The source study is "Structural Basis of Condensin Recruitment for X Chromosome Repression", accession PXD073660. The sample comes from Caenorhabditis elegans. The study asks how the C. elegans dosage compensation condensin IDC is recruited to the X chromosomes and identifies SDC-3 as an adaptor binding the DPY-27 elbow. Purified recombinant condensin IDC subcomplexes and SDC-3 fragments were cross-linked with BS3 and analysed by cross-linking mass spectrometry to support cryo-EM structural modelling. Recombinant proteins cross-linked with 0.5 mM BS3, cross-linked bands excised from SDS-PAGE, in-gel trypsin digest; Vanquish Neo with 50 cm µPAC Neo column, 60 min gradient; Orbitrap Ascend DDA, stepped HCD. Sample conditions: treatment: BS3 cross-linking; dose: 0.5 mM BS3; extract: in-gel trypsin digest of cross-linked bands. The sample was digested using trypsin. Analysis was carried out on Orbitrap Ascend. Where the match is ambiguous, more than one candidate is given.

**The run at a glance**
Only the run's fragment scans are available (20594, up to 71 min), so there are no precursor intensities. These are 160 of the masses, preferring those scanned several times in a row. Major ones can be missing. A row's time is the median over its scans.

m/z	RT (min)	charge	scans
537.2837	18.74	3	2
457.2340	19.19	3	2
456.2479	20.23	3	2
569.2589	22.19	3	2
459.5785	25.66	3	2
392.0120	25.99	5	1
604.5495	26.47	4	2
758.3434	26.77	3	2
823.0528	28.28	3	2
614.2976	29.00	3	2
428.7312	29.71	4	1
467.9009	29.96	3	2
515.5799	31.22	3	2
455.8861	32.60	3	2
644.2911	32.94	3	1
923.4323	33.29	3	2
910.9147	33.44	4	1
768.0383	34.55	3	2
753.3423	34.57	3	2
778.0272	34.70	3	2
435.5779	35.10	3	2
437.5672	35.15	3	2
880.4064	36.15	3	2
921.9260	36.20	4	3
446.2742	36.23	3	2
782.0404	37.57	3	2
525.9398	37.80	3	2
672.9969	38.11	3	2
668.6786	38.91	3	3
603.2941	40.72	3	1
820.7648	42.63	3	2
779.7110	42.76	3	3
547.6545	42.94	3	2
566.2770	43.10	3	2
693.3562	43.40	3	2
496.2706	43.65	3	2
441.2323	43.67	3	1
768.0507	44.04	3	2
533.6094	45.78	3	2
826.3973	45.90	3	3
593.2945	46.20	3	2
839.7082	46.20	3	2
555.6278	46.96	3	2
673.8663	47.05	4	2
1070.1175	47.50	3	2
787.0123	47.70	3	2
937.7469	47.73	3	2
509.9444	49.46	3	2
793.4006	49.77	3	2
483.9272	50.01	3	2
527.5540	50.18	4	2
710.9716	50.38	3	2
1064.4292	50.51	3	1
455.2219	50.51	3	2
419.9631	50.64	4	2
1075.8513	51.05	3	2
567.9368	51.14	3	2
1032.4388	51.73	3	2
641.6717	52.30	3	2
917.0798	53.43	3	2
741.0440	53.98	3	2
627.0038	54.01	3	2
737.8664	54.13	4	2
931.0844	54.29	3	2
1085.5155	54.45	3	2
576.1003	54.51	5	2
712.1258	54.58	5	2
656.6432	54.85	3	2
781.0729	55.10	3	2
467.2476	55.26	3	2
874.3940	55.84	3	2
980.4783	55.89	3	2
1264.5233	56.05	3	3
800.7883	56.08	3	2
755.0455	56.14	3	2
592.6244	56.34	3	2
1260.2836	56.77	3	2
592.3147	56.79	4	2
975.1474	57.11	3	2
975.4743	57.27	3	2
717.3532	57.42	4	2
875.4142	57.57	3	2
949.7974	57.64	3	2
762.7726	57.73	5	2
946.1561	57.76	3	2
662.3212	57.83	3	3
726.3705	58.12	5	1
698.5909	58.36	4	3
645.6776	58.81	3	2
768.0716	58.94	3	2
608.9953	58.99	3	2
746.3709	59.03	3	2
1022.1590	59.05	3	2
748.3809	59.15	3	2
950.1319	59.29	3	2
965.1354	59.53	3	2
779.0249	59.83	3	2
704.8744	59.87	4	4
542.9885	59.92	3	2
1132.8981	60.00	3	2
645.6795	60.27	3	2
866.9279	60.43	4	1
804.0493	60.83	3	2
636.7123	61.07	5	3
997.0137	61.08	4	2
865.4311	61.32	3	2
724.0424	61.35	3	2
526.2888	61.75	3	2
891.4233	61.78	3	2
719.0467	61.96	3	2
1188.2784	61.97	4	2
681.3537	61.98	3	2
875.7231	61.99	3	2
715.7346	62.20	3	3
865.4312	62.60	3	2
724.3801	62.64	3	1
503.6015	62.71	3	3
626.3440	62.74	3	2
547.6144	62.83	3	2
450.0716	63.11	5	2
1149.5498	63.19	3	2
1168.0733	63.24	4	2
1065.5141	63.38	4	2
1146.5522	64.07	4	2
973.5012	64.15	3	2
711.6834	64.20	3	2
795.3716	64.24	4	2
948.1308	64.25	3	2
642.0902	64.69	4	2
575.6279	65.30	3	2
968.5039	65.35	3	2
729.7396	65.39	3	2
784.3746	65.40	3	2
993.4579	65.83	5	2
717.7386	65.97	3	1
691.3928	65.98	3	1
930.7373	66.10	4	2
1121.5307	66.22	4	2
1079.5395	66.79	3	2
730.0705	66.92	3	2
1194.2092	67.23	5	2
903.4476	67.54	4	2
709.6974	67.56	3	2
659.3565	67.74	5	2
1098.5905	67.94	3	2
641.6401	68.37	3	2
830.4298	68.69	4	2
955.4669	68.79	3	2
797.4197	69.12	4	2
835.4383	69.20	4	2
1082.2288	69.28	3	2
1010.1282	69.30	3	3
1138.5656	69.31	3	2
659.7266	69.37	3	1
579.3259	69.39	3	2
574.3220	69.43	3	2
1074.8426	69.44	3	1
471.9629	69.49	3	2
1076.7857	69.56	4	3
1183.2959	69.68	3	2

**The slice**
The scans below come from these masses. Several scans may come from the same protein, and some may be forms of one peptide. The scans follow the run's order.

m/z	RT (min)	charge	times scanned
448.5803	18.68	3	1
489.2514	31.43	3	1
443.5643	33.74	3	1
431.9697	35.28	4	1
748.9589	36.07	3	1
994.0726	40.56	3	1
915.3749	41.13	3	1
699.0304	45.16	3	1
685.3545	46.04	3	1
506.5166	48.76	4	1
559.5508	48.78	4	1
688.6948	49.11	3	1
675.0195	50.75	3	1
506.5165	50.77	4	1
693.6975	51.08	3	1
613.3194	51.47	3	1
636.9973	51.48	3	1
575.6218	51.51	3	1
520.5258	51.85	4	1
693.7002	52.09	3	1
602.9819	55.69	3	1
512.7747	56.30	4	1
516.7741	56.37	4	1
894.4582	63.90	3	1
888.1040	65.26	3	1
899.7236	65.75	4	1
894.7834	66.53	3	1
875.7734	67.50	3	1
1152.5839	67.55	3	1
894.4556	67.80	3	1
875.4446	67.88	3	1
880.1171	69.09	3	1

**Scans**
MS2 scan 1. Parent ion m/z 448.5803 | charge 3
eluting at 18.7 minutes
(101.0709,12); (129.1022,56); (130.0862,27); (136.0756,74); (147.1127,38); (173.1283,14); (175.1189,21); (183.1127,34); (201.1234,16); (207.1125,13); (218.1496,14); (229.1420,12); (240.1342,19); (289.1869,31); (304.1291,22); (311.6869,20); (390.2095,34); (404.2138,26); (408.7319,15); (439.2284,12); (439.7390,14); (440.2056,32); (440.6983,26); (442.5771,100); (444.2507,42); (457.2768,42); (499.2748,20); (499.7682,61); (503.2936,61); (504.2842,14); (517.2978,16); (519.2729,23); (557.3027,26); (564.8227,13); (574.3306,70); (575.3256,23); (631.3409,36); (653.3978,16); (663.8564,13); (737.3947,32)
Top candidate: QSIQAK(cam)NLDAAK
Probability correct: 90%
Could also be: none
From: Condensin complex subunit dpy-26 (dpy-26, G5EGE9)
Annotation:
- a1, 101.0709
- y1-18, 129.1022
- y1-17, 130.0862
- y1, 147.1127
- y2-17, 201.1234
- y2, 218.1496
- y3, 289.1869
- y4, 404.2138
- y7(2+), 408.7319
- b4-18, 439.2284
- prec-18(3+), 442.5771
- y8(2+), 444.2507
- y9-18(2+), 499.2748
- y9-17(2+), 499.7682
- y5, 517.2978
- b9-18(2+), 519.2729
- y10(2+), 564.8227
- y6, 631.3409

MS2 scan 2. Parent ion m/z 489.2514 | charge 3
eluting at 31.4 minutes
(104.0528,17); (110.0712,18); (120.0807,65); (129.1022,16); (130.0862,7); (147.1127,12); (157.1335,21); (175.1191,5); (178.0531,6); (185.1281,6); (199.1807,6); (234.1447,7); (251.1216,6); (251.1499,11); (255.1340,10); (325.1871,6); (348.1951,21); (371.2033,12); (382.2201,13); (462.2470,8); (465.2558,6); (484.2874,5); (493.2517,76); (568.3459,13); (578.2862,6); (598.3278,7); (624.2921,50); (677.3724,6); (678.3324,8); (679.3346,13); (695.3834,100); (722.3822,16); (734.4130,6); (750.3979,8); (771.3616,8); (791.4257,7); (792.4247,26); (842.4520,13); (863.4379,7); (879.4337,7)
Top candidate: HINQMFPNIHSK
Probability correct: 99%
Could also be: none
From: Condensin complex subunit dpy-26 (dpy-26, G5EGE9)
Annotation:
- immonium M, 104.0528
- immonium H, 110.0712
- immonium F, 120.0807
- y1-18, 129.1022
- y1-17, 130.0862
- y1, 147.1127
- y2, 234.1447
- b2, 251.1499
- int(PNI), 325.1871
- y6(2+), 348.1951
- y3, 371.2033
- int(PNIH), 462.2470
- a4, 465.2558
- y4, 484.2874
- b4, 493.2517
- y5, 598.3278
- b5, 624.2921
- y6-18, 677.3724
- y6, 695.3834
- b6, 771.3616
- y7, 842.4520

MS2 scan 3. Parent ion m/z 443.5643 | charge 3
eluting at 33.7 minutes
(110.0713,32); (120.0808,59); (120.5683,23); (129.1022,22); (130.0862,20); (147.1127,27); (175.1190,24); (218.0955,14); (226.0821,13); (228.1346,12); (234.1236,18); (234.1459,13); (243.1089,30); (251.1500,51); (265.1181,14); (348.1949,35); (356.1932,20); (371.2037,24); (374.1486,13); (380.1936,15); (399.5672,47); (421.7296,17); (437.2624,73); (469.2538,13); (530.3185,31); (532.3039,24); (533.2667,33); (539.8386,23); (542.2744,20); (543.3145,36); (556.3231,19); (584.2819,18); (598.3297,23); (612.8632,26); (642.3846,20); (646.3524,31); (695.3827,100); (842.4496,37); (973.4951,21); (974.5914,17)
Compared with scan 2, this peptide measures about 137.06 Da lighter. Recurring here: that scan's y1, y2, y3, y5, y6, y6(2+) and y7. Shifted by that mass: that scan's b4 to 356.1932 (b3 here).
Top candidate: INQMFPNIHSK
Probability correct: 99%
Could also be: none
From: Condensin complex subunit dpy-26 (dpy-26, G5EGE9)
Annotation:
- immonium H, 110.0713
- immonium F, 120.0808
- y1-18, 129.1022
- y1-17, 130.0862
- y1, 147.1127
- b2, 228.1346
- y2, 234.1459
- int(NQ), 243.1089
- int(IH), 251.1500
- y6(2+), 348.1949
- b3, 356.1932
- y3, 371.2037
- int(NQM), 374.1486
- y7(2+), 421.7296
- y9-18(2+), 542.2744
- y5, 598.3297
- y6, 695.3827
- y7, 842.4496
- y8, 973.4951

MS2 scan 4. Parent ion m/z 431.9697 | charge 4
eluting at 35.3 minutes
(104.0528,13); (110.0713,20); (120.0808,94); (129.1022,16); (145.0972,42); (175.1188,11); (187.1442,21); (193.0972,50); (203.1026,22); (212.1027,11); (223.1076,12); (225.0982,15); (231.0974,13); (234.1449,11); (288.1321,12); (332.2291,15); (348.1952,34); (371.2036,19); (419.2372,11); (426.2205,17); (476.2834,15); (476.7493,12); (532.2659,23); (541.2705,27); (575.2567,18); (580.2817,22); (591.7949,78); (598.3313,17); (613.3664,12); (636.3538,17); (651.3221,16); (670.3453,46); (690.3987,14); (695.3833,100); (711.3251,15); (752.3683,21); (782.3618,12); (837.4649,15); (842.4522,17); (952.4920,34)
Compared with scan 2, this peptide measures about 259.12 Da heavier. Recurring here: that scan's y2, y3, y5, y6, y6(2+) and y7. Moved by the same mass: scan 2's b4 to 752.3683 (b7 here).
Top candidate: TASHINQMFPNIHSK
Probability correct: 90%
Could also be: none
From: Condensin complex subunit dpy-26 (dpy-26, G5EGE9)
Annotation:
- immonium M, 104.0528
- immonium H, 110.0713
- immonium F, 120.0808
- y1-18, 129.1022
- a2, 145.0972
- y2, 234.1449
- y6(2+), 348.1952
- y3, 371.2036
- y5, 598.3313
- y6, 695.3833
- b7, 752.3683
- y7, 842.4522

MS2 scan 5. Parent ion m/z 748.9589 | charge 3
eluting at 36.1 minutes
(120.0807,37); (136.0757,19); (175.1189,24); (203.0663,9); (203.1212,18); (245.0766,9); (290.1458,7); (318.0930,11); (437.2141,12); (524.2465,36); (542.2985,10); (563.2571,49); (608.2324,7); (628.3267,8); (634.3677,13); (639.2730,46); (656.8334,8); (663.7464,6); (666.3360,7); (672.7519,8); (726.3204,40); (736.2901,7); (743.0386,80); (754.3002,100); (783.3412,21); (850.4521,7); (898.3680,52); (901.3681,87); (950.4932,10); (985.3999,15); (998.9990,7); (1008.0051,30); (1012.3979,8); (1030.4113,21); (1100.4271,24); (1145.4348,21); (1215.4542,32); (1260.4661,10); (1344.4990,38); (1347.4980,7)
Top candidate: RYGGEYGDSDDEFDDSFDR
Probability correct: 99%
Could also be: none
From: Condensin complex subunit dpy-26 (dpy-26, G5EGE9)
Annotation:
- immonium F, 120.0807
- immonium Y, 136.0757
- y1, 175.1189
- int(DS), 203.0663
- int(DE), 245.0766
- y2, 290.1458
- int(DSD), 318.0930
- y3, 437.2141
- y4, 524.2465
- b5, 563.2571
- b11(2+), 608.2324
- y5, 639.2730
- b12-18(2+), 663.7464
- b12(2+), 672.7519
- b6, 726.3204
- y6-18, 736.2901
- y6, 754.3002
- b7, 783.3412
- b8, 898.3680
- y7, 901.3681
- b9, 985.3999
- y8-18, 1012.3979
- y8, 1030.4113
- b10, 1100.4271
- y9, 1145.4348
- b11, 1215.4542
- y10, 1260.4661
- b12, 1344.4990
- y11, 1347.4980

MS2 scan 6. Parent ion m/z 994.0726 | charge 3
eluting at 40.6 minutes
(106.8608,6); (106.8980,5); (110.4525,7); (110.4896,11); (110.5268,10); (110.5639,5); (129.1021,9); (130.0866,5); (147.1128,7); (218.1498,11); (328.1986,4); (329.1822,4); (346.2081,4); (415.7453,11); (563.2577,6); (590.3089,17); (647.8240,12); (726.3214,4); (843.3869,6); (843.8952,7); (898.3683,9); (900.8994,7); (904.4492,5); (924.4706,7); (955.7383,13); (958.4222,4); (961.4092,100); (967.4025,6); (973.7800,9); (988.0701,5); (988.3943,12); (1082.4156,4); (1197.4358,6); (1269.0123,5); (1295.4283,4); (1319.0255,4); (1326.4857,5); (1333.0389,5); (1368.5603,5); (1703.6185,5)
Compared with scan 5, the neutral mass is about 735.34 Da heavier. The peaks in common include scan 5's b5, b6 and b8.
Top candidate: RYGGEYGDS(ph)DDEFDDSFDRQSIQAK
Probability correct: 99%
Could also be: none
From: Condensin complex subunit dpy-26 (dpy-26, G5EGE9)
Annotation:
- y1-18, 129.1021
- y1-17, 130.0866
- y1, 147.1128
- y2, 218.1498
- y3-18, 328.1986
- y3-17, 329.1822
- y3, 346.2081
- y7(2+), 415.7453
- b5, 563.2577
- y10(2+), 590.3089
- y11(2+), 647.8240
- b6, 726.3214
- y14(2+), 843.3869
- y14(2+) isotope, 843.8952
- b8, 898.3683
- y15(2+), 900.8994
- y16(2+), 958.4222
- prec-98(3+), 961.4092
- prec-18(3+), 988.0701
- prec-17(3+), 988.3943
- b10-98, 1082.4156
- b11-98, 1197.4358
- b22-98(2+), 1269.0123
- b11, 1295.4283
- b12-98, 1326.4857
- b23-98(2+), 1333.0389
- b24-98(2+), 1368.5603
- b15-98, 1703.6185

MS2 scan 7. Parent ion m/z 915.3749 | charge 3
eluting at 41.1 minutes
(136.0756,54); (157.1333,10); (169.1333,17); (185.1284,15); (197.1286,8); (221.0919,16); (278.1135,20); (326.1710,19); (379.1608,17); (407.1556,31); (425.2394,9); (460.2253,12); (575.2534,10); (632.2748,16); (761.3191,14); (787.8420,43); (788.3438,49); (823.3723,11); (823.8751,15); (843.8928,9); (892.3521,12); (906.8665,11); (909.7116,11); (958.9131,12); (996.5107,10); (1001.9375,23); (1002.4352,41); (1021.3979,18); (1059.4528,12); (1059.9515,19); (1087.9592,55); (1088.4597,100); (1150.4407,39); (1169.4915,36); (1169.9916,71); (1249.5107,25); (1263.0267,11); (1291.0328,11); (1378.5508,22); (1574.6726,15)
Top candidate: YGGEYGDSDDEFDDSFDRQSIQAK
Probability correct: 90%
Could also be: none
From: Condensin complex subunit dpy-26 (dpy-26, G5EGE9)
Annotation:
- immonium Y, 136.0756
- b2, 221.0919
- b3, 278.1135
- a4, 379.1608
- b4, 407.1556
- prec-17(3+), 909.7116
- y17(2+), 1001.9375
- y17(2+) isotope, 1002.4352
- y18(2+), 1059.4528
- y18(2+) isotope, 1059.9515
- y19(2+), 1087.9592
- y19(2+) isotope, 1088.4597
- y20(2+), 1169.4915
- y20(2+) isotope, 1169.9916
- y23(2+), 1291.0328

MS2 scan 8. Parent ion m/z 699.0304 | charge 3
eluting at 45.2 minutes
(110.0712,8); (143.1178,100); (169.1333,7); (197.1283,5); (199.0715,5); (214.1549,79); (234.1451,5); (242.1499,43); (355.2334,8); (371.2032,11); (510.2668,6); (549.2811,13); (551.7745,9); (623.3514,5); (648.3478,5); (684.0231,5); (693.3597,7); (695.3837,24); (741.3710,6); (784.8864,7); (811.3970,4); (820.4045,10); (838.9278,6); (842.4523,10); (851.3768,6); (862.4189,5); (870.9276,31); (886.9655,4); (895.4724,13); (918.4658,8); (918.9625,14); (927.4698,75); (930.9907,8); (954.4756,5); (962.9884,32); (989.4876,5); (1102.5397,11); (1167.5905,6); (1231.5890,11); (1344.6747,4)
Compared with scan 4, this peptide measures about 370.22 Da heavier. Recurring here: scan 4's y2, y3, y6 and y7.
Top candidate: (cam)-LALTASHINQM(ox)FPNIHSK
Probability correct: 85%
Could also be: none
From: Condensin complex subunit dpy-26 (dpy-26, G5EGE9)
Annotation:
- immonium H, 110.0712
- a1, 143.1178
- a2, 214.1549
- y2, 234.1451
- b2, 242.1499
- b3, 355.2334
- y3, 371.2032
- int(PNIHS), 549.2811
- prec-17(3+), 693.3597
- y6, 695.3837
- y12(2+), 741.3710
- y13(2+), 784.8864
- y14-18(2+), 811.3970
- y14(2+), 820.4045
- y15-64(2+), 838.9278
- y7, 842.4523
- y15-17(2+), 862.4189
- y15(2+), 870.9276
- y16-64(2+), 895.4724
- y16-18(2+), 918.4658
- y16-17(2+), 918.9625
- y16(2+), 927.4698
- y17-64(2+), 930.9907
- y17-17(2+), 954.4756
- y17(2+), 962.9884
- y8, 989.4876
- y10-64, 1167.5905
- y10, 1231.5890
- y11, 1344.6747

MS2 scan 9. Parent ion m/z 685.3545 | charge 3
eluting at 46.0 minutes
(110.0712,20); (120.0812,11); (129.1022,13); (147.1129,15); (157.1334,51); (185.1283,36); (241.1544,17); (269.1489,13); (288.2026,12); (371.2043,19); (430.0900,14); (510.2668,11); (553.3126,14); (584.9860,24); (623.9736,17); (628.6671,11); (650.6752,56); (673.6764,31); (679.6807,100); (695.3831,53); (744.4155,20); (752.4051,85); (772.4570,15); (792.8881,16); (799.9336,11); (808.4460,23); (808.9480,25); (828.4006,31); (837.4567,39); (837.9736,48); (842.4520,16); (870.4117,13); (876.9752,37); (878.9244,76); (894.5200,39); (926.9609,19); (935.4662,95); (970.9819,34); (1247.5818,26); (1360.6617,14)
Against scan 8, the neutral mass is about 41.03 Da lighter. Shared peaks include that scan's y3, y6 and y7.
Top candidate: LALTASHINQM(diox)FPNIHSK
Probability correct: 90%
Could also be: none
From: Condensin complex subunit dpy-26 (dpy-26, G5EGE9)
Annotation:
- immonium H, 110.0712
- immonium F, 120.0812
- y1-18, 129.1022
- y1, 147.1129
- a2, 157.1334
- b2, 185.1283
- y3, 371.2043
- prec-17(3+), 679.6807
- y6, 695.3831
- y13(2+), 792.8881
- y14(2+), 828.4006
- y7, 842.4520
- y15-17(2+), 870.4117
- y15(2+), 878.9244
- y16-17(2+), 926.9609
- y16(2+), 935.4662
- y17(2+), 970.9819
- y10, 1247.5818
- y11, 1360.6617

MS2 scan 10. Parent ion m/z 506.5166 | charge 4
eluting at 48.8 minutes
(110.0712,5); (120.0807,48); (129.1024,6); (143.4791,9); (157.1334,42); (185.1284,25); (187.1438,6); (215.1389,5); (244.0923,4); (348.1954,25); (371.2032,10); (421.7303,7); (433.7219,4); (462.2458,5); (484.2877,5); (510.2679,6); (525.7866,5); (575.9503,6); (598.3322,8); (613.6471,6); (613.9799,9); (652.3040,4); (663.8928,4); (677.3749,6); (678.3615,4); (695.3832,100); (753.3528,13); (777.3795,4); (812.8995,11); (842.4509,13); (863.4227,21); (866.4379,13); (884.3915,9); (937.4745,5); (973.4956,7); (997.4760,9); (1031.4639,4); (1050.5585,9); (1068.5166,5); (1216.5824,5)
Relative to scan 9, this peptide measures about 31.00 Da lighter. Recurring here: that scan's b2, y3, y6 and y7. Shifted by that mass, divided by the ion's charge: that scan's y10 to 1216.5824, y13(2+) to 777.3795, y14(2+) to 812.8995, y15(2+) to 863.4227.
Top candidate: LALTASHIN(deam)QMFPNIHSK
Probability correct: 60%
Could also be: LALTASHINQ(deam)MFPNIHSK 35%
The site of the modification is ambiguous.
From: Condensin complex subunit dpy-26 (dpy-26, G5EGE9)
Annotation (top candidate):
- immonium H, 110.0712
- immonium F, 120.0807
- y1-18, 129.1024
- a2, 157.1334
- b2, 185.1284
- int(LT-28), 187.1438
- int(LT), 215.1389
- int(N(deam)Q), 244.0923
- y6(2+), 348.1954
- y3, 371.2032
- y7(2+), 421.7303
- int(PNIH), 462.2458
- y4, 484.2877
- b10(2+), 525.7866
- y15(3+), 575.9503
- y5, 598.3322
- y16(3+), 613.6471
- y16(3+) isotope, 613.9799
- y6-18, 677.3749
- y6-17, 678.3615
- y6, 695.3832
- y13(2+), 777.3795
- y14(2+), 812.8995
- y7, 842.4509
- y15(2+), 863.4227
- y8, 973.4956
- b10, 1050.5585
- y10, 1216.5824

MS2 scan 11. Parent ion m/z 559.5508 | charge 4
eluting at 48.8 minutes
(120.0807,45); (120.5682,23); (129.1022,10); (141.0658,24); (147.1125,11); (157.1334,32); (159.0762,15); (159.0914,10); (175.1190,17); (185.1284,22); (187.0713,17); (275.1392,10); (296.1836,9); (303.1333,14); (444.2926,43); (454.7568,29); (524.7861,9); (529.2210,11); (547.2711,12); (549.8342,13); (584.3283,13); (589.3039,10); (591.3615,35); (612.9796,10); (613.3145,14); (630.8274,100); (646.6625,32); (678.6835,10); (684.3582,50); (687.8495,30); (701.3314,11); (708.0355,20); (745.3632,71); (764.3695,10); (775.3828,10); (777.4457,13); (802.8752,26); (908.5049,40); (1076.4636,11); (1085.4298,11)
Top candidate: LALTASHINQMFPNIH(cam)SKR
Probability correct: 20%
Could also be: LALTASHINQMFPNIHSK(cam)R 20%
The site of the modification is ambiguous.
From: Condensin complex subunit dpy-26 (dpy-26, G5EGE9), if the peptide is right
Annotation (top candidate):
- immonium F, 120.0807
- a2, 157.1334
- y1, 175.1190
- b2, 185.1284
- y7(2+), 454.7568
- y4, 584.3283
- y14(3+), 589.3039
- y15(3+), 612.9796
- y15(3+) isotope, 613.3145
- y16(3+), 646.6625
- y17(3+), 684.3582
- y18(3+), 708.0355
- y7, 908.5049

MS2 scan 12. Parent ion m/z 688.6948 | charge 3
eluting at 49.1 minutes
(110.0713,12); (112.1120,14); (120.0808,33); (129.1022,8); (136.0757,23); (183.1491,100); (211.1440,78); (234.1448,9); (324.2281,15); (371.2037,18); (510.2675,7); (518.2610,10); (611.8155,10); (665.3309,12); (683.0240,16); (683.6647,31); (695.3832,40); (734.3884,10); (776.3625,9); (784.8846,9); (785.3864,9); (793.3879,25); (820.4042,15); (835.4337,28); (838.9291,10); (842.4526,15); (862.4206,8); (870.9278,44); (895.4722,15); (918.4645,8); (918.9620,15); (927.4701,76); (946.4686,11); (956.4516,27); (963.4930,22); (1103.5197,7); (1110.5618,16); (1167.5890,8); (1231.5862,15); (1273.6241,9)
Relative to scan 8, the neutral mass is about 31.01 Da lighter. The peaks in common include scan 8's y3, y6, y7, y10, y13(2+), y14(2+), y15(2+) and y16(2+). Shifted by that mass: that scan's b2 to 211.1440, b3 to 324.2281.
Top candidate: (+26)-LALTASHINQM(ox)FPNIHSK
Probability correct: 80%
Could also be: none
From: Condensin complex subunit dpy-26 (dpy-26, G5EGE9), if the peptide is right
Annotation:
- immonium H, 110.0713
- a1, 112.1120
- immonium F, 120.0808
- y1-18, 129.1022
- a2, 183.1491
- b2, 211.1440
- y2, 234.1448
- b3, 324.2281
- y3, 371.2037
- b11(2+), 611.8155
- prec-17(3+), 683.0240
- y6, 695.3832
- y13(2+), 784.8846
- y13(2+) isotope, 785.3864
- y14(2+), 820.4042
- b15-17(2+), 838.9291
- y7, 842.4526
- y15-17(2+), 862.4206
- y15(2+), 870.9278
- y16-64(2+), 895.4722
- y16-18(2+), 918.4645
- y16-17(2+), 918.9620
- y16(2+), 927.4701
- y10-64, 1167.5890
- y10, 1231.5862

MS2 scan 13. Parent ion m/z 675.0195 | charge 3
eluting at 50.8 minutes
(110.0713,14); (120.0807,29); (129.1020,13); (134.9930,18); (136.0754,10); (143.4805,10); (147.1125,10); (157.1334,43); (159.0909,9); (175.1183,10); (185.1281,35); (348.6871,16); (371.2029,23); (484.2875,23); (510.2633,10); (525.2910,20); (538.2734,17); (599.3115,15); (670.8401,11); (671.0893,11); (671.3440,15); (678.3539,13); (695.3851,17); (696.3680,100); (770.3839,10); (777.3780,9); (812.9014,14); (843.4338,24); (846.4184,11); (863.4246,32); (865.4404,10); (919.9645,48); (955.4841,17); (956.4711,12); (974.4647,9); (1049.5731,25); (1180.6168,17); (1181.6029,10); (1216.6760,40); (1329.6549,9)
Relative to scan 9, this peptide measures about 31.01 Da lighter. Shared peaks include that scan's b2, y1 and y3. Shifted by that mass, divided by the ion's charge: that scan's y11 to 1329.6549, y13(2+) to 777.3780, y14(2+) to 812.9014, y15(2+) to 863.4246, y16(2+) to 919.9645.
Top candidate: LALTASHINQMFPN(deam)IHSK
Probability correct: 99%
Could also be: none
From: Condensin complex subunit dpy-26 (dpy-26, G5EGE9)
Annotation:
- immonium H, 110.0713
- immonium F, 120.0807
- y1-18, 129.1020
- y1, 147.1125
- a2, 157.1334
- b2, 185.1281
- y6(2+), 348.6871
- y3, 371.2029
- y4, 484.2875
- b10(2+), 525.2910
- y5, 599.3115
- y6-18, 678.3539
- y6, 696.3680
- b14(2+), 770.3839
- y13(2+), 777.3780
- y14(2+), 812.9014
- y7, 843.4338
- y15(2+), 863.4246
- y16(2+), 919.9645
- y17(2+), 955.4841
- y8-18, 956.4711
- y8, 974.4647
- b10, 1049.5731
- b11, 1180.6168
- y11, 1329.6549

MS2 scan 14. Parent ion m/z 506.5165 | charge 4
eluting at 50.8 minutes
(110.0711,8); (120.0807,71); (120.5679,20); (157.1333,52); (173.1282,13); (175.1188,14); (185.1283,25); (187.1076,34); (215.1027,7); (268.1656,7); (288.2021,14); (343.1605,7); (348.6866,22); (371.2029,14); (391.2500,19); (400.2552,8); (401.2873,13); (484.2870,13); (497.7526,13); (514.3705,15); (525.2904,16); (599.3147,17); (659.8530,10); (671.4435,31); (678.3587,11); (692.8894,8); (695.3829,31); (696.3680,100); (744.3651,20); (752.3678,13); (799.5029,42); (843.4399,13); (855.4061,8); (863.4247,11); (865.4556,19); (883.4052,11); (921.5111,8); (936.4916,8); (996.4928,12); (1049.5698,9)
The same neutral mass as scan 13, in a different charge state and at about the same time. The peaks in common include scan 13's b10(2+), y3, y4, y5, y6, y6(2+), y7 and y15(2+).
Top candidate: LALTASHINQMFPN(deam)IHSK
Probability correct: 99%
Could also be: none
From: Condensin complex subunit dpy-26 (dpy-26, G5EGE9)
Annotation:
- immonium H, 110.0711
- immonium F, 120.0807
- a2, 157.1333
- b2, 185.1283
- y6(2+), 348.6866
- y3, 371.2029
- y4, 484.2870
- b10(2+), 525.2904
- y5, 599.3147
- y6-18, 678.3587
- y6, 696.3680
- y7, 843.4399
- y15(2+), 863.4247
- b9, 921.5111
- b10, 1049.5698

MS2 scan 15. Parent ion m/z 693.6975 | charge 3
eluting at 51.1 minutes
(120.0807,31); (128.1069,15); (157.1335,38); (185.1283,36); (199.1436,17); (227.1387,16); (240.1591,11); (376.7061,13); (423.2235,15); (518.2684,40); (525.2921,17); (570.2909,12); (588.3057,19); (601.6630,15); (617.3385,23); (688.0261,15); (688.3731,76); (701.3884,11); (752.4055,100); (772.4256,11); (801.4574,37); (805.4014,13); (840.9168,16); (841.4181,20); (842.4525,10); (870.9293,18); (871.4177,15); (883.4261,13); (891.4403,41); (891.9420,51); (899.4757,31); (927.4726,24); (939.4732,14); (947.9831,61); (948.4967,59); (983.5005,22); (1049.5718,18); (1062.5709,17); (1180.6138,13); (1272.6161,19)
Relative to scan 9, the neutral mass is about 25.03 Da heavier. Recurring here: scan 9's b2. Moved by the same mass, divided by the ion's charge: scan 9's y10 to 1272.6161, y13(2+) to 805.4014, y14(2+) to 840.9168, y15(2+) to 891.4403, y16(2+) to 947.9831.
Top candidate: LALTASHINQMFPNIH(cam)SK
Probability correct: 65%
Could also be: LALTASHINQMFPNIHSK(cam) 5%
The site of the modification is ambiguous.
From: Condensin complex subunit dpy-26 (dpy-26, G5EGE9), if the peptide is right
Annotation (top candidate):
- immonium F, 120.0807
- a2, 157.1335
- b2, 185.1283
- y6(2+), 376.7061
- b10(2+), 525.2921
- prec-17(3+), 688.0261
- y6, 752.4055
- y13(2+), 805.4014
- y14(2+), 840.9168
- y14(2+) isotope, 841.4181
- y15(2+), 891.4403
- y15(2+) isotope, 891.9420
- y7, 899.4757
- y16-17(2+), 939.4732
- y16(2+), 947.9831
- y17(2+), 983.5005
- b10, 1049.5718
- b11, 1180.6138
- y10, 1272.6161

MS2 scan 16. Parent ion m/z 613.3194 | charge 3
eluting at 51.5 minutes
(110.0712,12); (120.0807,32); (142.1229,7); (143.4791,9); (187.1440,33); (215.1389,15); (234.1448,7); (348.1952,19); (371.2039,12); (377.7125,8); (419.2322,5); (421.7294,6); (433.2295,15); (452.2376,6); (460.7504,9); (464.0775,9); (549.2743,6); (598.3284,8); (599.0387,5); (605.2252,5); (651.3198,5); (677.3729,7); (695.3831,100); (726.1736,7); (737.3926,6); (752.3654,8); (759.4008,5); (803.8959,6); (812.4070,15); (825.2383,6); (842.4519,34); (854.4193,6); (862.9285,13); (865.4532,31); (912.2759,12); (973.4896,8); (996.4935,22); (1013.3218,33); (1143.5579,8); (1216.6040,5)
Against scan 4, the neutral mass is about 113.09 Da heavier. Shared peaks include scan 4's y2, y3, y5, y6, y6(2+) and y7. Moved by the same mass: scan 4's b7 to 865.4532 (b8 here).
Top candidate: LTASHINQMFPNIHSK
Probability correct: 99%
Could also be: none
From: Condensin complex subunit dpy-26 (dpy-26, G5EGE9)
Annotation:
- immonium H, 110.0712
- immonium F, 120.0807
- a2, 187.1440
- b2, 215.1389
- y2, 234.1448
- y6(2+), 348.1952
- y3, 371.2039
- y7(2+), 421.7294
- b8(2+), 433.2295
- int(PNIHS), 549.2743
- y5, 598.3284
- y6-18, 677.3729
- y6, 695.3831
- b7, 737.3926
- y14-17(2+), 803.8959
- y14(2+), 812.4070
- y7, 842.4519
- y15-17(2+), 854.4193
- y15(2+), 862.9285
- b8, 865.4532
- y8, 973.4896
- b9, 996.4935
- b10, 1143.5579

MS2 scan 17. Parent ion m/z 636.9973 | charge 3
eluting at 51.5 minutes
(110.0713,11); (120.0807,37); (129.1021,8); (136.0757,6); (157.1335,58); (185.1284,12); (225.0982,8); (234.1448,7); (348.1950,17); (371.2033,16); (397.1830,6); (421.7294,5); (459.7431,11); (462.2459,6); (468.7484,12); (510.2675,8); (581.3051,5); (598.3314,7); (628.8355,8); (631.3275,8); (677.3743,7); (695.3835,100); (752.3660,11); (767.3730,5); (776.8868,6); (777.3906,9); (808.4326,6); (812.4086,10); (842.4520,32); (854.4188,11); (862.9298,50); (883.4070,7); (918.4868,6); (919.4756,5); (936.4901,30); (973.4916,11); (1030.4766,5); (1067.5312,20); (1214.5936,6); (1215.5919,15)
Against scan 16, this peptide measures about 71.03 Da heavier. Shared peaks include that scan's y5, y6, y6(2+), y7, y7(2+), y8, y14(2+) and y15(2+). Shifted by that mass, divided by the ion's charge: scan 16's b7 to 808.4326 (b8 here), b8 to 936.4901 (b9 here), b8(2+) to 468.7484 (b9(2+) here), b9 to 1067.5312 (b10 here), b10 to 1214.5936 (b11 here).
Top candidate: ALTASHINQMFPNIHSK
Probability correct: 99%
Could also be: none
From: Condensin complex subunit dpy-26 (dpy-26, G5EGE9)
Annotation:
- immonium H, 110.0713
- immonium F, 120.0807
- y1-18, 129.1021
- a2, 157.1335
- b2, 185.1284
- int(SH), 225.0982
- y2, 234.1448
- y6(2+), 348.1950
- y3, 371.2033
- int(TASH), 397.1830
- y7(2+), 421.7294
- b9-18(2+), 459.7431
- int(PNIH), 462.2459
- b9(2+), 468.7484
- b6, 581.3051
- y5, 598.3314
- y6-18, 677.3743
- y6, 695.3835
- y13(2+), 776.8868
- y13(2+) isotope, 777.3906
- b8, 808.4326
- y14(2+), 812.4086
- y7, 842.4520
- y15-17(2+), 854.4188
- y15(2+), 862.9298
- b9-18, 918.4868
- y16(2+), 919.4756
- b9, 936.4901
- y8, 973.4916
- b10, 1067.5312
- b11, 1214.5936
- y10, 1215.5919

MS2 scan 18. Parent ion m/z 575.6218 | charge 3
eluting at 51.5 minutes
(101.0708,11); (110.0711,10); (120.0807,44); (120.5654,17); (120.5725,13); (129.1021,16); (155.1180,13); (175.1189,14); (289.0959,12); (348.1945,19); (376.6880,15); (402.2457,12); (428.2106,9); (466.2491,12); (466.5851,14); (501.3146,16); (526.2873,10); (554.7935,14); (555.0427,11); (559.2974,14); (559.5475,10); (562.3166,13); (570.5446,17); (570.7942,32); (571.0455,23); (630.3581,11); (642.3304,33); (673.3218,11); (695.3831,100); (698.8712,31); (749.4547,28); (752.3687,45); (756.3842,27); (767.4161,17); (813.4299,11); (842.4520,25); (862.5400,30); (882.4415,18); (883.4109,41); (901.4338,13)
The same neutral mass as scan 4, in a different charge state, but 16 min later. The peaks in common include scan 4's b7, y6, y6(2+) and y7.
Top candidate: TASHINQMFPNIHSK
Probability correct: 60%
Could also be: none
From: Condensin complex subunit dpy-26 (dpy-26, G5EGE9), if the peptide is right
Annotation:
- immonium Q, 101.0708
- immonium H, 110.0711
- immonium F, 120.0807
- y1-18, 129.1021
- y6(2+), 348.1945
- b7(2+), 376.6880
- y6, 695.3831
- b7, 752.3687
- y7, 842.4520
- b8, 883.4109

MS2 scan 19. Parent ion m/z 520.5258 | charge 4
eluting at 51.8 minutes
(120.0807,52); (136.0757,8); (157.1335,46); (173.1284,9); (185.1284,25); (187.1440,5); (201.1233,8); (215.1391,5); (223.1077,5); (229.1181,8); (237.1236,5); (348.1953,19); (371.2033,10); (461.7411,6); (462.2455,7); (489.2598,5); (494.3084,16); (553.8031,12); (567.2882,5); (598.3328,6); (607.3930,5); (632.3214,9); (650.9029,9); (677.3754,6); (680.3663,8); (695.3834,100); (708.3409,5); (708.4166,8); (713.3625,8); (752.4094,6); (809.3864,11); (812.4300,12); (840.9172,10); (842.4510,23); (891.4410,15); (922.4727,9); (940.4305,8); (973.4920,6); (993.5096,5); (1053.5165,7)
Top candidate: LALTASH(cam)INQMFPNIHSK
Probability correct: 35%
Could also be: none
From: Condensin complex subunit dpy-26 (dpy-26, G5EGE9), if the peptide is right
Annotation:
- immonium F, 120.0807
- a2, 157.1335
- b2, 185.1284
- int(LT-28), 187.1440
- int(LT), 215.1391
- y6(2+), 348.1953
- y3, 371.2033
- int(PNIH), 462.2455
- b10(2+), 553.8031
- y5, 598.3328
- y16(3+), 632.3214
- y6-18, 677.3754
- y6, 695.3834
- y14(2+), 840.9172
- y7, 842.4510
- y15(2+), 891.4410
- y8, 973.4920

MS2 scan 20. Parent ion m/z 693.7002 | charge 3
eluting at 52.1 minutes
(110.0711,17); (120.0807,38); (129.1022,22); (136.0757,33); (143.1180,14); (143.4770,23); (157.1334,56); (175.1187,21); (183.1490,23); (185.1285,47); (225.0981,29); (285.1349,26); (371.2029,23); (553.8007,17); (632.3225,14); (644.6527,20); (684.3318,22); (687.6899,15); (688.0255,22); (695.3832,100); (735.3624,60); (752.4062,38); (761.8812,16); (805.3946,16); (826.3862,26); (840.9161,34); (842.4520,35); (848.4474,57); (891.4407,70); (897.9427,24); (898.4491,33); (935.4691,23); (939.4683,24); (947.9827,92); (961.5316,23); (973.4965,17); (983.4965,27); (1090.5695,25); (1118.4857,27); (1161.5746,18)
Compared with scan 8, the neutral mass is about 15.99 Da lighter. Recurring here: scan 8's y3, y6 and y7. Moved by the same mass: that scan's y8 to 973.4965.
Top candidate: LALTASH(cam)INQMFPNIHSK
Probability correct: 70%
Could also be: none
From: Condensin complex subunit dpy-26 (dpy-26, G5EGE9), if the peptide is right
Annotation:
- immonium H, 110.0711
- immonium F, 120.0807
- y1-18, 129.1022
- a2, 157.1334
- b2, 185.1285
- int(HS), 225.0981
- y3, 371.2029
- b10(2+), 553.8007
- y16(3+), 632.3225
- prec-18(3+), 687.6899
- prec-17(3+), 688.0255
- y6, 695.3832
- y12(2+), 761.8812
- y13(2+), 805.3946
- y14(2+), 840.9161
- y7, 842.4520
- y15(2+), 891.4407
- y16-17(2+), 939.4683
- y16(2+), 947.9827
- y8, 973.4965
- y17(2+), 983.4965

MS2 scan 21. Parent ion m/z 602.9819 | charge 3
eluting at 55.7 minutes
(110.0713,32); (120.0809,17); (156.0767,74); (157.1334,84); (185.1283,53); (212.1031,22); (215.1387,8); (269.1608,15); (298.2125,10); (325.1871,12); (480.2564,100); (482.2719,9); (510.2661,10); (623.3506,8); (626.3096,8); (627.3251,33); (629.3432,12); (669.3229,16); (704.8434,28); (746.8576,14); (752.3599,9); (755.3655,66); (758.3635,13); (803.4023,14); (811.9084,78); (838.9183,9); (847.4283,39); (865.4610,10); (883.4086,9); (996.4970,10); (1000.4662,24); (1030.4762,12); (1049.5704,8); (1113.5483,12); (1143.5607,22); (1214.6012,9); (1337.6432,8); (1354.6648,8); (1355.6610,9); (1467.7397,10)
Against scan 13, the neutral mass is about 216.11 Da lighter. The peaks in common include that scan's b2 and b10. Shifted by that mass, divided by the ion's charge: that scan's y6 to 480.2564 (y4 here), y7 to 627.3251 (y5 here), y8 to 758.3635 (y6 here), y11 to 1113.5483 (y9 here), y13(2+) to 669.3229 (y11(2+) here).
Top candidate: LALTASHINQMFPNIH
Probability correct: 99%
Could also be: none
From: Condensin complex subunit dpy-26 (dpy-26, G5EGE9)
Annotation:
- immonium H, 110.0713
- immonium F, 120.0809
- y1, 156.0767
- a2, 157.1334
- b2, 185.1283
- int(PN), 212.1031
- int(LT), 215.1387
- y2, 269.1608
- b3, 298.2125
- int(PNI), 325.1871
- y4, 480.2564
- y5, 627.3251
- y11(2+), 669.3229
- y12(2+), 704.8434
- y13-17(2+), 746.8576
- y13(2+), 755.3655
- y6, 758.3635
- y14-17(2+), 803.4023
- y14(2+), 811.9084
- y15-17(2+), 838.9183
- y15(2+), 847.4283
- y8, 1000.4662
- b10, 1049.5704
- y9, 1113.5483
- y11, 1337.6432

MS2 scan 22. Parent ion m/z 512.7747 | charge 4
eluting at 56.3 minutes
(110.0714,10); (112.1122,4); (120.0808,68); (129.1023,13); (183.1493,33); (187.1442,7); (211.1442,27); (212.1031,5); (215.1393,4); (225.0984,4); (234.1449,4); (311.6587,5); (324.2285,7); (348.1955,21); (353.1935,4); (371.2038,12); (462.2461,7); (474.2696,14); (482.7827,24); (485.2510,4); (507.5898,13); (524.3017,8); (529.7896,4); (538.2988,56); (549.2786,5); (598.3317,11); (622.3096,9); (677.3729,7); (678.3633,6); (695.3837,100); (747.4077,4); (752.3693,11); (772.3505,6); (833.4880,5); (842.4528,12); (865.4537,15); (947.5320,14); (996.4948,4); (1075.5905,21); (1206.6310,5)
Relative to scan 9, the neutral mass is about 5.97 Da lighter. Shared peaks include that scan's y3, y6 and y7.
Top candidate: (+26)-LALTASHINQMFPNIHSK
Probability correct: 85%
Could also be: none
From: Condensin complex subunit dpy-26 (dpy-26, G5EGE9)
Annotation:
- immonium H, 110.0714
- a1, 112.1122
- immonium F, 120.0808
- y1-18, 129.1023
- a2, 183.1493
- int(LT-28), 187.1442
- b2, 211.1442
- int(PN), 212.1031
- int(LT), 215.1393
- int(SH), 225.0984
- y2, 234.1449
- b3, 324.2285
- y6(2+), 348.1955
- y3-18, 353.1935
- y3, 371.2038
- int(PNIH), 462.2461
- b9(2+), 474.2696
- b10-17(2+), 529.7896
- b10(2+), 538.2988
- int(PNIHS), 549.2786
- y5, 598.3317
- y6-18, 677.3729
- y6-17, 678.3633
- y6, 695.3837
- b8, 833.4880
- y7, 842.4528
- b9, 947.5320
- b10, 1075.5905
- b11, 1206.6310

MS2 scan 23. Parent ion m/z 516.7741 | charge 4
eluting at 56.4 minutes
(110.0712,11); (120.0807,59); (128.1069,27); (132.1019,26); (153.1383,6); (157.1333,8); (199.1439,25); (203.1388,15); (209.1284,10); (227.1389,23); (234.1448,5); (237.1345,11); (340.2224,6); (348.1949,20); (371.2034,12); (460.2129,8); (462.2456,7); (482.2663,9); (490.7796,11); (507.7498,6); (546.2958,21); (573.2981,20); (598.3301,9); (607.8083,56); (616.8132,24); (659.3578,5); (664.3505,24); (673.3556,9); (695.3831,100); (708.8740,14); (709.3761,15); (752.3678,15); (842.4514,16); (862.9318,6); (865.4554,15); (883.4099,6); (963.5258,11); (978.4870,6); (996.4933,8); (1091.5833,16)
Relative to scan 9, this peptide measures about 10.03 Da heavier. Recurring here: that scan's y3, y6 and y7.
Top candidate: (ac)-LALTASHINQMFPNIHSK
Probability correct: 80%
Could also be: none
From: Condensin complex subunit dpy-26 (dpy-26, G5EGE9), if the peptide is right
Annotation:
- immonium H, 110.0712
- immonium F, 120.0807
- a1, 128.1069
- a2, 199.1439
- b2-18, 209.1284
- b2, 227.1389
- y2, 234.1448
- b3, 340.2224
- y6(2+), 348.1949
- y3, 371.2034
- int(PNIH), 462.2456
- b9(2+), 482.2663
- b10(2+), 546.2958
- y5, 598.3301
- y6, 695.3831
- y7, 842.4514
- y15(2+), 862.9318
- b9, 963.5258
- b10, 1091.5833

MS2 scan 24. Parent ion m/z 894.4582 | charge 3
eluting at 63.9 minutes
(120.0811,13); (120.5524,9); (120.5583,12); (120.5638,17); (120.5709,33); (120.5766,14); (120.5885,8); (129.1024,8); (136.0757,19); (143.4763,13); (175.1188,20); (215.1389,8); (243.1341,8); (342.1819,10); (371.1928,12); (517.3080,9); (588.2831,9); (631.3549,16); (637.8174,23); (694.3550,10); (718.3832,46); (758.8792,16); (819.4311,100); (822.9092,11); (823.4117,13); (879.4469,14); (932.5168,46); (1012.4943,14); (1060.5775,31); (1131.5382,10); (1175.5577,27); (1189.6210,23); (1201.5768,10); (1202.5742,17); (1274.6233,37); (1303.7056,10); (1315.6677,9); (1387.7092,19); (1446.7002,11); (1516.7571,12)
Top candidate: (cam)-TDSLSMPSIQYVLEQLTSNQTLR
Probability correct: 20%
Could also be: TD(cam)SLSMPSIQYVLEQLTSNQTLR 10%; TDSLSM(cam)PSIQYVLEQLTSNQTLR 5%
The site of the modification is ambiguous.
From: Condensin complex subunit dpy-26 (dpy-26, G5EGE9), if the peptide is right
Annotation (top candidate):
- immonium Y, 136.0757
- y1, 175.1188
- int(LT), 215.1389
- int(LE), 243.1341
- int(LEQ), 371.1928
- y4, 517.3080
- y5, 631.3549
- y6, 718.3832
- y7, 819.4311
- y8, 932.5168
- y9, 1060.5775
- y10, 1189.6210

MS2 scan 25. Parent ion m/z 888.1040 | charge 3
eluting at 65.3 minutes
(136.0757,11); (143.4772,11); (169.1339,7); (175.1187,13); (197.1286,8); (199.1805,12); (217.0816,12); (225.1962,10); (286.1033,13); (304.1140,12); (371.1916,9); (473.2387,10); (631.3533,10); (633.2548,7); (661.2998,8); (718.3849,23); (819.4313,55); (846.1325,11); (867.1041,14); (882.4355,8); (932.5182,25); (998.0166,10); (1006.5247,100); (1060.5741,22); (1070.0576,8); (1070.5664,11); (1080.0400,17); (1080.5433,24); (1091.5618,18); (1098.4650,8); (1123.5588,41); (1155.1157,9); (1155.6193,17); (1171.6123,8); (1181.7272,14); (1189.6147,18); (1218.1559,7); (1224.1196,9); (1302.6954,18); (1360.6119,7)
Top candidate: no reliable match

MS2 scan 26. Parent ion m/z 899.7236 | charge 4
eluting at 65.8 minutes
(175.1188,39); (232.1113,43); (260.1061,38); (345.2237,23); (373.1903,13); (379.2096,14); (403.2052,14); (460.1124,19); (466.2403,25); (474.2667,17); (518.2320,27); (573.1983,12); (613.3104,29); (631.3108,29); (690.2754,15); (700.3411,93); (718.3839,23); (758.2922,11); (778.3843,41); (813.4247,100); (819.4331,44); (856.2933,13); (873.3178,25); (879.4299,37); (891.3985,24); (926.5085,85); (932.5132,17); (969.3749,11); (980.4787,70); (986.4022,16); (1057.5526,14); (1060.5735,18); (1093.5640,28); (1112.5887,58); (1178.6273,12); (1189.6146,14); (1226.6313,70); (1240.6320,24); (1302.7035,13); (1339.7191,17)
Top candidate: KC(cam)LAEILKTDSLSM(ox)PSIQYVLEQLTSNQTLR
Probability correct: 90%
Could also be: none
From: Condensin complex subunit dpy-26 (dpy-26, G5EGE9)
Annotation:
- y1, 175.1188
- y6, 718.3839
- y7, 819.4331
- y8, 932.5132
- y9, 1060.5735
- y10, 1189.6146
- y11, 1302.7035

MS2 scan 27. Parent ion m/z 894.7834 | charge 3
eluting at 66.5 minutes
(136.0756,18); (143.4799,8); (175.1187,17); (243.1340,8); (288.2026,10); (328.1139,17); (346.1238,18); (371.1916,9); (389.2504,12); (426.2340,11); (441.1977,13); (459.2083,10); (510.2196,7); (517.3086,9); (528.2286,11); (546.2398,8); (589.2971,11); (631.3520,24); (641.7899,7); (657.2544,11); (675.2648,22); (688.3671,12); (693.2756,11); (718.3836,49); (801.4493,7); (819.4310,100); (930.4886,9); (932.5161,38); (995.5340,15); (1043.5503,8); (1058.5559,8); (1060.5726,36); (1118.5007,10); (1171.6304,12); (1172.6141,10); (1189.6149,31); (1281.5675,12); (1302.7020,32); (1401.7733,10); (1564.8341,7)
Relative to scan 26, the neutral mass is about 913.54 Da lighter. Recurring here: that scan's y1, y6, y7, y8, y9, y10 and y11.
Top candidate: (ac)-TDSLSM(ox)PSIQYVLEQLTSNQTLR
Probability correct: 85%
Could also be: none
From: Condensin complex subunit dpy-26 (dpy-26, G5EGE9)
Annotation:
- immonium Y, 136.0756
- y1, 175.1187
- int(LE), 243.1340
- y2, 288.2026
- b3-18, 328.1139
- b3, 346.1238
- int(LEQ), 371.1916
- y3, 389.2504
- int(PSIQ), 426.2340
- b4-18, 441.1977
- b4, 459.2083
- y4, 517.3086
- b5-18, 528.2286
- b5, 546.2398
- int(PSIQY), 589.2971
- y5, 631.3520
- b6-18, 675.2648
- int(PSIQYV), 688.3671
- b6, 693.2756
- y6, 718.3836
- y7, 819.4310
- y8, 932.5161
- y17(2+), 995.5340
- y9-17, 1043.5503
- y9, 1060.5726
- b10, 1118.5007
- y10, 1189.6149
- b11, 1281.5675
- y11, 1302.7020
- y12, 1401.7733
- y13, 1564.8341

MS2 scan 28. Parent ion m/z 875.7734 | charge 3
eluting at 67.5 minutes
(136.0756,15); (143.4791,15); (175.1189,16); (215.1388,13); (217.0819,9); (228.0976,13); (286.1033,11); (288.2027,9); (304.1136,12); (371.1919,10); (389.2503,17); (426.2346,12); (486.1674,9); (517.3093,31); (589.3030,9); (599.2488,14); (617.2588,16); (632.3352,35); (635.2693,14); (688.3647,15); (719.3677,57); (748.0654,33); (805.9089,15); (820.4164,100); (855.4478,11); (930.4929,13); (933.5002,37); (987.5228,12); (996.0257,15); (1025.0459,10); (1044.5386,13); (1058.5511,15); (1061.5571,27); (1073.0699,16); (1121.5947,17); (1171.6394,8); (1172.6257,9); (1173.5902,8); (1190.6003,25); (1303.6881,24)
Against scan 27, this peptide measures about 57.03 Da lighter. The peaks in common include scan 27's y1, y2, y3 and y4.
Top candidate: TDSLSMPSIQYVLEQLTSN(deam)QTLR
Probability correct: 95%
Could also be: none
From: Condensin complex subunit dpy-26 (dpy-26, G5EGE9)
Annotation:
- immonium Y, 136.0756
- y1, 175.1189
- int(LT), 215.1388
- b2, 217.0819
- b3-18, 286.1033
- y2, 288.2027
- b3, 304.1136
- int(LEQ), 371.1919
- y3, 389.2503
- int(PSIQ), 426.2346
- y4, 517.3093
- b6-18, 617.2588
- y5, 632.3352
- b6, 635.2693
- int(PSIQYV), 688.3647
- y6, 719.3677
- y7, 820.4164
- y8, 933.5002
- y17(2+), 996.0257
- y9-17, 1044.5386
- y9, 1061.5571
- y10, 1190.6003
- y11, 1303.6881

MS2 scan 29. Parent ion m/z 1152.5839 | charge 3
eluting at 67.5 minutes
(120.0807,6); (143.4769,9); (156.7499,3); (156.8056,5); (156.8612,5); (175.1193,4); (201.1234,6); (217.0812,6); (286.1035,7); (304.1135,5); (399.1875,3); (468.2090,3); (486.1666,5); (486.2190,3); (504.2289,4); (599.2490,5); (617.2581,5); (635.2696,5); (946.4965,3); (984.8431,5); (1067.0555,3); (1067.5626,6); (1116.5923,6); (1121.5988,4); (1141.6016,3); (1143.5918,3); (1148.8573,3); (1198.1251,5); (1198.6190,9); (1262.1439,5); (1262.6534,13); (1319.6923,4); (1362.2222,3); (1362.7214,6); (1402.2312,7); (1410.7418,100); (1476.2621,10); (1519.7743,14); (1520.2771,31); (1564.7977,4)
Top candidate: TDSLSMPSIQYVLEQLTSNQTLRMNNTTIR via the M+1 peak
Probability correct: 90%
Could also be: none
From: Condensin complex subunit dpy-26 (dpy-26, G5EGE9)
Annotation:
- y1, 175.1193
- int(SL), 201.1234
- b2, 217.0812
- b3-18, 286.1035
- b3, 304.1135
- b4-18, 399.1875
- b5-18, 486.2190
- b5, 504.2289
- b6-18, 617.2581
- b6, 635.2696
- y18(2+), 1067.0555
- y18(2+) isotope, 1067.5626
- y19(2+), 1116.5923
- y20(2+), 1198.1251
- y20(2+) isotope, 1198.6190
- y21(2+), 1262.1439
- y21(2+) isotope, 1262.6534
- y23(2+), 1362.2222
- y23(2+) isotope, 1362.7214
- y24-17(2+), 1402.2312
- y24(2+), 1410.7418
- y25(2+), 1476.2621
- y26(2+), 1519.7743
- y26(2+) isotope, 1520.2771

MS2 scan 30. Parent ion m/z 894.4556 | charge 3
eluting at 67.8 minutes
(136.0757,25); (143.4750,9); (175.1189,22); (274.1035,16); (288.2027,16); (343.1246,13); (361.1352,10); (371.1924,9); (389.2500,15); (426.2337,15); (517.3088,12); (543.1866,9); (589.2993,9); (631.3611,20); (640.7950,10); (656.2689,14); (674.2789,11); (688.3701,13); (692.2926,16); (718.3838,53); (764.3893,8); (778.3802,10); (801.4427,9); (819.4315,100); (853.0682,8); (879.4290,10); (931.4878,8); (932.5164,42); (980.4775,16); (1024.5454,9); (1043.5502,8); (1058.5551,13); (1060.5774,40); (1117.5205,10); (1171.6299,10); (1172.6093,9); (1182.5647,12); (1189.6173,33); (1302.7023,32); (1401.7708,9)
Top candidate: TD(cam)SLSMPSIQYVLEQLTSNQTLR
Probability correct: 40%
Could also be: (cam)-TDSLSMPSIQYVLEQLTSNQTLR 30%
The site of the modification is ambiguous.
From: Condensin complex subunit dpy-26 (dpy-26, G5EGE9), if the peptide is right
Annotation (top candidate):
- immonium Y, 136.0757
- y1, 175.1189
- b2, 274.1035
- y2, 288.2027
- b3-18, 343.1246
- b3, 361.1352
- int(LEQ), 371.1924
- y3, 389.2500
- int(PSIQ), 426.2337
- y4, 517.3088
- int(PSIQY), 589.2993
- b6-18, 674.2789
- int(PSIQYV), 688.3701
- b6, 692.2926
- y6, 718.3838
- y7, 819.4315
- y8, 932.5164
- y9-17, 1043.5502
- y9, 1060.5774
- b10, 1117.5205
- y10, 1189.6173
- y11, 1302.7023
- y12, 1401.7708

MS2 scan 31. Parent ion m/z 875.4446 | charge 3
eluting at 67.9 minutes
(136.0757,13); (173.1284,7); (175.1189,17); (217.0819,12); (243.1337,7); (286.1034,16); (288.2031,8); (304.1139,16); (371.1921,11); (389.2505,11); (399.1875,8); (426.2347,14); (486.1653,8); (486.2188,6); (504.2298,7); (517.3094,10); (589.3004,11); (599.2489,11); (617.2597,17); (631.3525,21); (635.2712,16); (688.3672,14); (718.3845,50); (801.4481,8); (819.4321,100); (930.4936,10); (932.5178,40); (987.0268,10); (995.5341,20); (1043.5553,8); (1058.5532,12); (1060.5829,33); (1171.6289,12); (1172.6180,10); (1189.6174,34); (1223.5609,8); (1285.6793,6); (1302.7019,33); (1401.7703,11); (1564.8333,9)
Relative to scan 28, the neutral mass is about 0.99 Da lighter. Shared peaks include scan 28's b2, b3, b6, y1, y2, y3 and y4. Moved by the same mass: that scan's y5 to 631.3525, y6 to 718.3845, y7 to 819.4321, y8 to 932.5178, y9 to 1060.5829.
Top candidate: TDSLSMPSIQYVLEQLTSNQTLR
Probability correct: 99%
Could also be: none
From: Condensin complex subunit dpy-26 (dpy-26, G5EGE9)
Annotation:
- immonium Y, 136.0757
- y1, 175.1189
- b2, 217.0819
- int(LE), 243.1337
- b3-18, 286.1034
- y2, 288.2031
- b3, 304.1139
- int(LEQ), 371.1921
- y3, 389.2505
- b4-18, 399.1875
- int(PSIQ), 426.2347
- b5-18, 486.2188
- b5, 504.2298
- y4, 517.3094
- int(PSIQY), 589.3004
- b6-18, 617.2597
- y5, 631.3525
- b6, 635.2712
- int(PSIQYV), 688.3672
- y6, 718.3845
- y7, 819.4321
- y8, 932.5178
- y17-17(2+), 987.0268
- y17(2+), 995.5341
- y9-17, 1043.5553
- y9, 1060.5829
- y10, 1189.6174
- b11, 1223.5609
- y11-17, 1285.6793
- y11, 1302.7019
- y12, 1401.7703
- y13, 1564.8333

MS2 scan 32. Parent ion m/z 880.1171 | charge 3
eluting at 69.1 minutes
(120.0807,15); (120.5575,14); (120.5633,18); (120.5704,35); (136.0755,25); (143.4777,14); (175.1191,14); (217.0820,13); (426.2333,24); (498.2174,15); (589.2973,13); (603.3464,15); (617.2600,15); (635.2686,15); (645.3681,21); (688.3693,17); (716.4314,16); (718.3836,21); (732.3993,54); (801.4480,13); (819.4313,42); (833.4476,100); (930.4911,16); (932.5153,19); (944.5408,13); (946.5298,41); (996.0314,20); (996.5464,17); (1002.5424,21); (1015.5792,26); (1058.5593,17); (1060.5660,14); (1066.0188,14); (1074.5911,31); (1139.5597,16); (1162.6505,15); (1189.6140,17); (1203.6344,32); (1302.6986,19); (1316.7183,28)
Top candidate: not identified

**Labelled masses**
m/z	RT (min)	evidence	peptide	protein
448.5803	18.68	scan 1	QSIQAK(cam)NLDAAK	dpy-26
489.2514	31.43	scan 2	HINQMFPNIHSK	dpy-26
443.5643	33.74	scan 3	INQMFPNIHSK	dpy-26
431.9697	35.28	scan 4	TASHINQMFPNIHSK	dpy-26
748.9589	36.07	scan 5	RYGGEYGDSDDEFDDSFDR	dpy-26
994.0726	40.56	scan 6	RYGGEYGDS(ph)DDEFDDSFDRQSIQAK	dpy-26
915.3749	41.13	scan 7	YGGEYGDSDDEFDDSFDRQSIQAK	dpy-26
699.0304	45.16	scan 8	(cam)-LALTASHINQM(ox)FPNIHSK	dpy-26
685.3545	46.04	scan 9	LALTASHINQM(diox)FPNIHSK	dpy-26
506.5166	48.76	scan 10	LALTASHIN(deam)QMFPNIHSK (site uncertain)	dpy-26
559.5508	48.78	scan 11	LALTASHINQMFPNIH(cam)SKR (only a guess)	dpy-26, if the peptide is right
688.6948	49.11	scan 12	(+26)-LALTASHINQM(ox)FPNIHSK (uncertain)	dpy-26, if the peptide is right
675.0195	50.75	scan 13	LALTASHINQMFPN(deam)IHSK	dpy-26
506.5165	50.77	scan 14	LALTASHINQMFPN(deam)IHSK	dpy-26
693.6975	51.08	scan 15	LALTASHINQMFPNIH(cam)SK (uncertain)	dpy-26, if the peptide is right
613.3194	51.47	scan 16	LTASHINQMFPNIHSK	dpy-26
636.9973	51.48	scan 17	ALTASHINQMFPNIHSK	dpy-26
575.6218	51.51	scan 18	TASHINQMFPNIHSK (uncertain)	dpy-26, if the peptide is right
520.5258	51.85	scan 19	LALTASH(cam)INQMFPNIHSK (only a guess)	dpy-26, if the peptide is right
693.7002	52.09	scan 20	LALTASH(cam)INQMFPNIHSK (uncertain)	dpy-26, if the peptide is right
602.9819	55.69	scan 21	LALTASHINQMFPNIH	dpy-26
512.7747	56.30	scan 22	(+26)-LALTASHINQMFPNIHSK	dpy-26
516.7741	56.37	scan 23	(ac)-LALTASHINQMFPNIHSK (uncertain)	dpy-26, if the peptide is right
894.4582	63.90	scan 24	(cam)-TDSLSMPSIQYVLEQLTSNQTLR (only a guess)	dpy-26, if the peptide is right
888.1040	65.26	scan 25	unlabelled	-
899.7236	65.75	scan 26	KC(cam)LAEILKTDSLSM(ox)PSIQYVLEQLTSNQTLR	dpy-26
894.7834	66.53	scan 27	(ac)-TDSLSM(ox)PSIQYVLEQLTSNQTLR	dpy-26
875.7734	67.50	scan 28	TDSLSMPSIQYVLEQLTSN(deam)QTLR	dpy-26
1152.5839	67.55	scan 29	TDSLSMPSIQYVLEQLTSNQTLRMNNTTIR via the M+1 peak	dpy-26
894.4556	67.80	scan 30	TD(cam)SLSMPSIQYVLEQLTSNQTLR (only a guess)	dpy-26, if the peptide is right
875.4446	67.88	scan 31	TDSLSMPSIQYVLEQLTSNQTLR	dpy-26
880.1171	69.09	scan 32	unlabelled	-

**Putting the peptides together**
- Scans 1, 2, 3, 4, 5, 6, 7, 8, 9, 10, 13, 14, 16, 17, 21, 22, 26, 27, 28, 29 and 31: 14 peptides of Condensin complex subunit dpy-26 (dpy-26, G5EGE9). These scans cover residues 959-1007 and 1010-1047 of its 1263 residues. Scans 11, 12, 15, 18, 19, 20, 23, 24 and 30 may belong here too.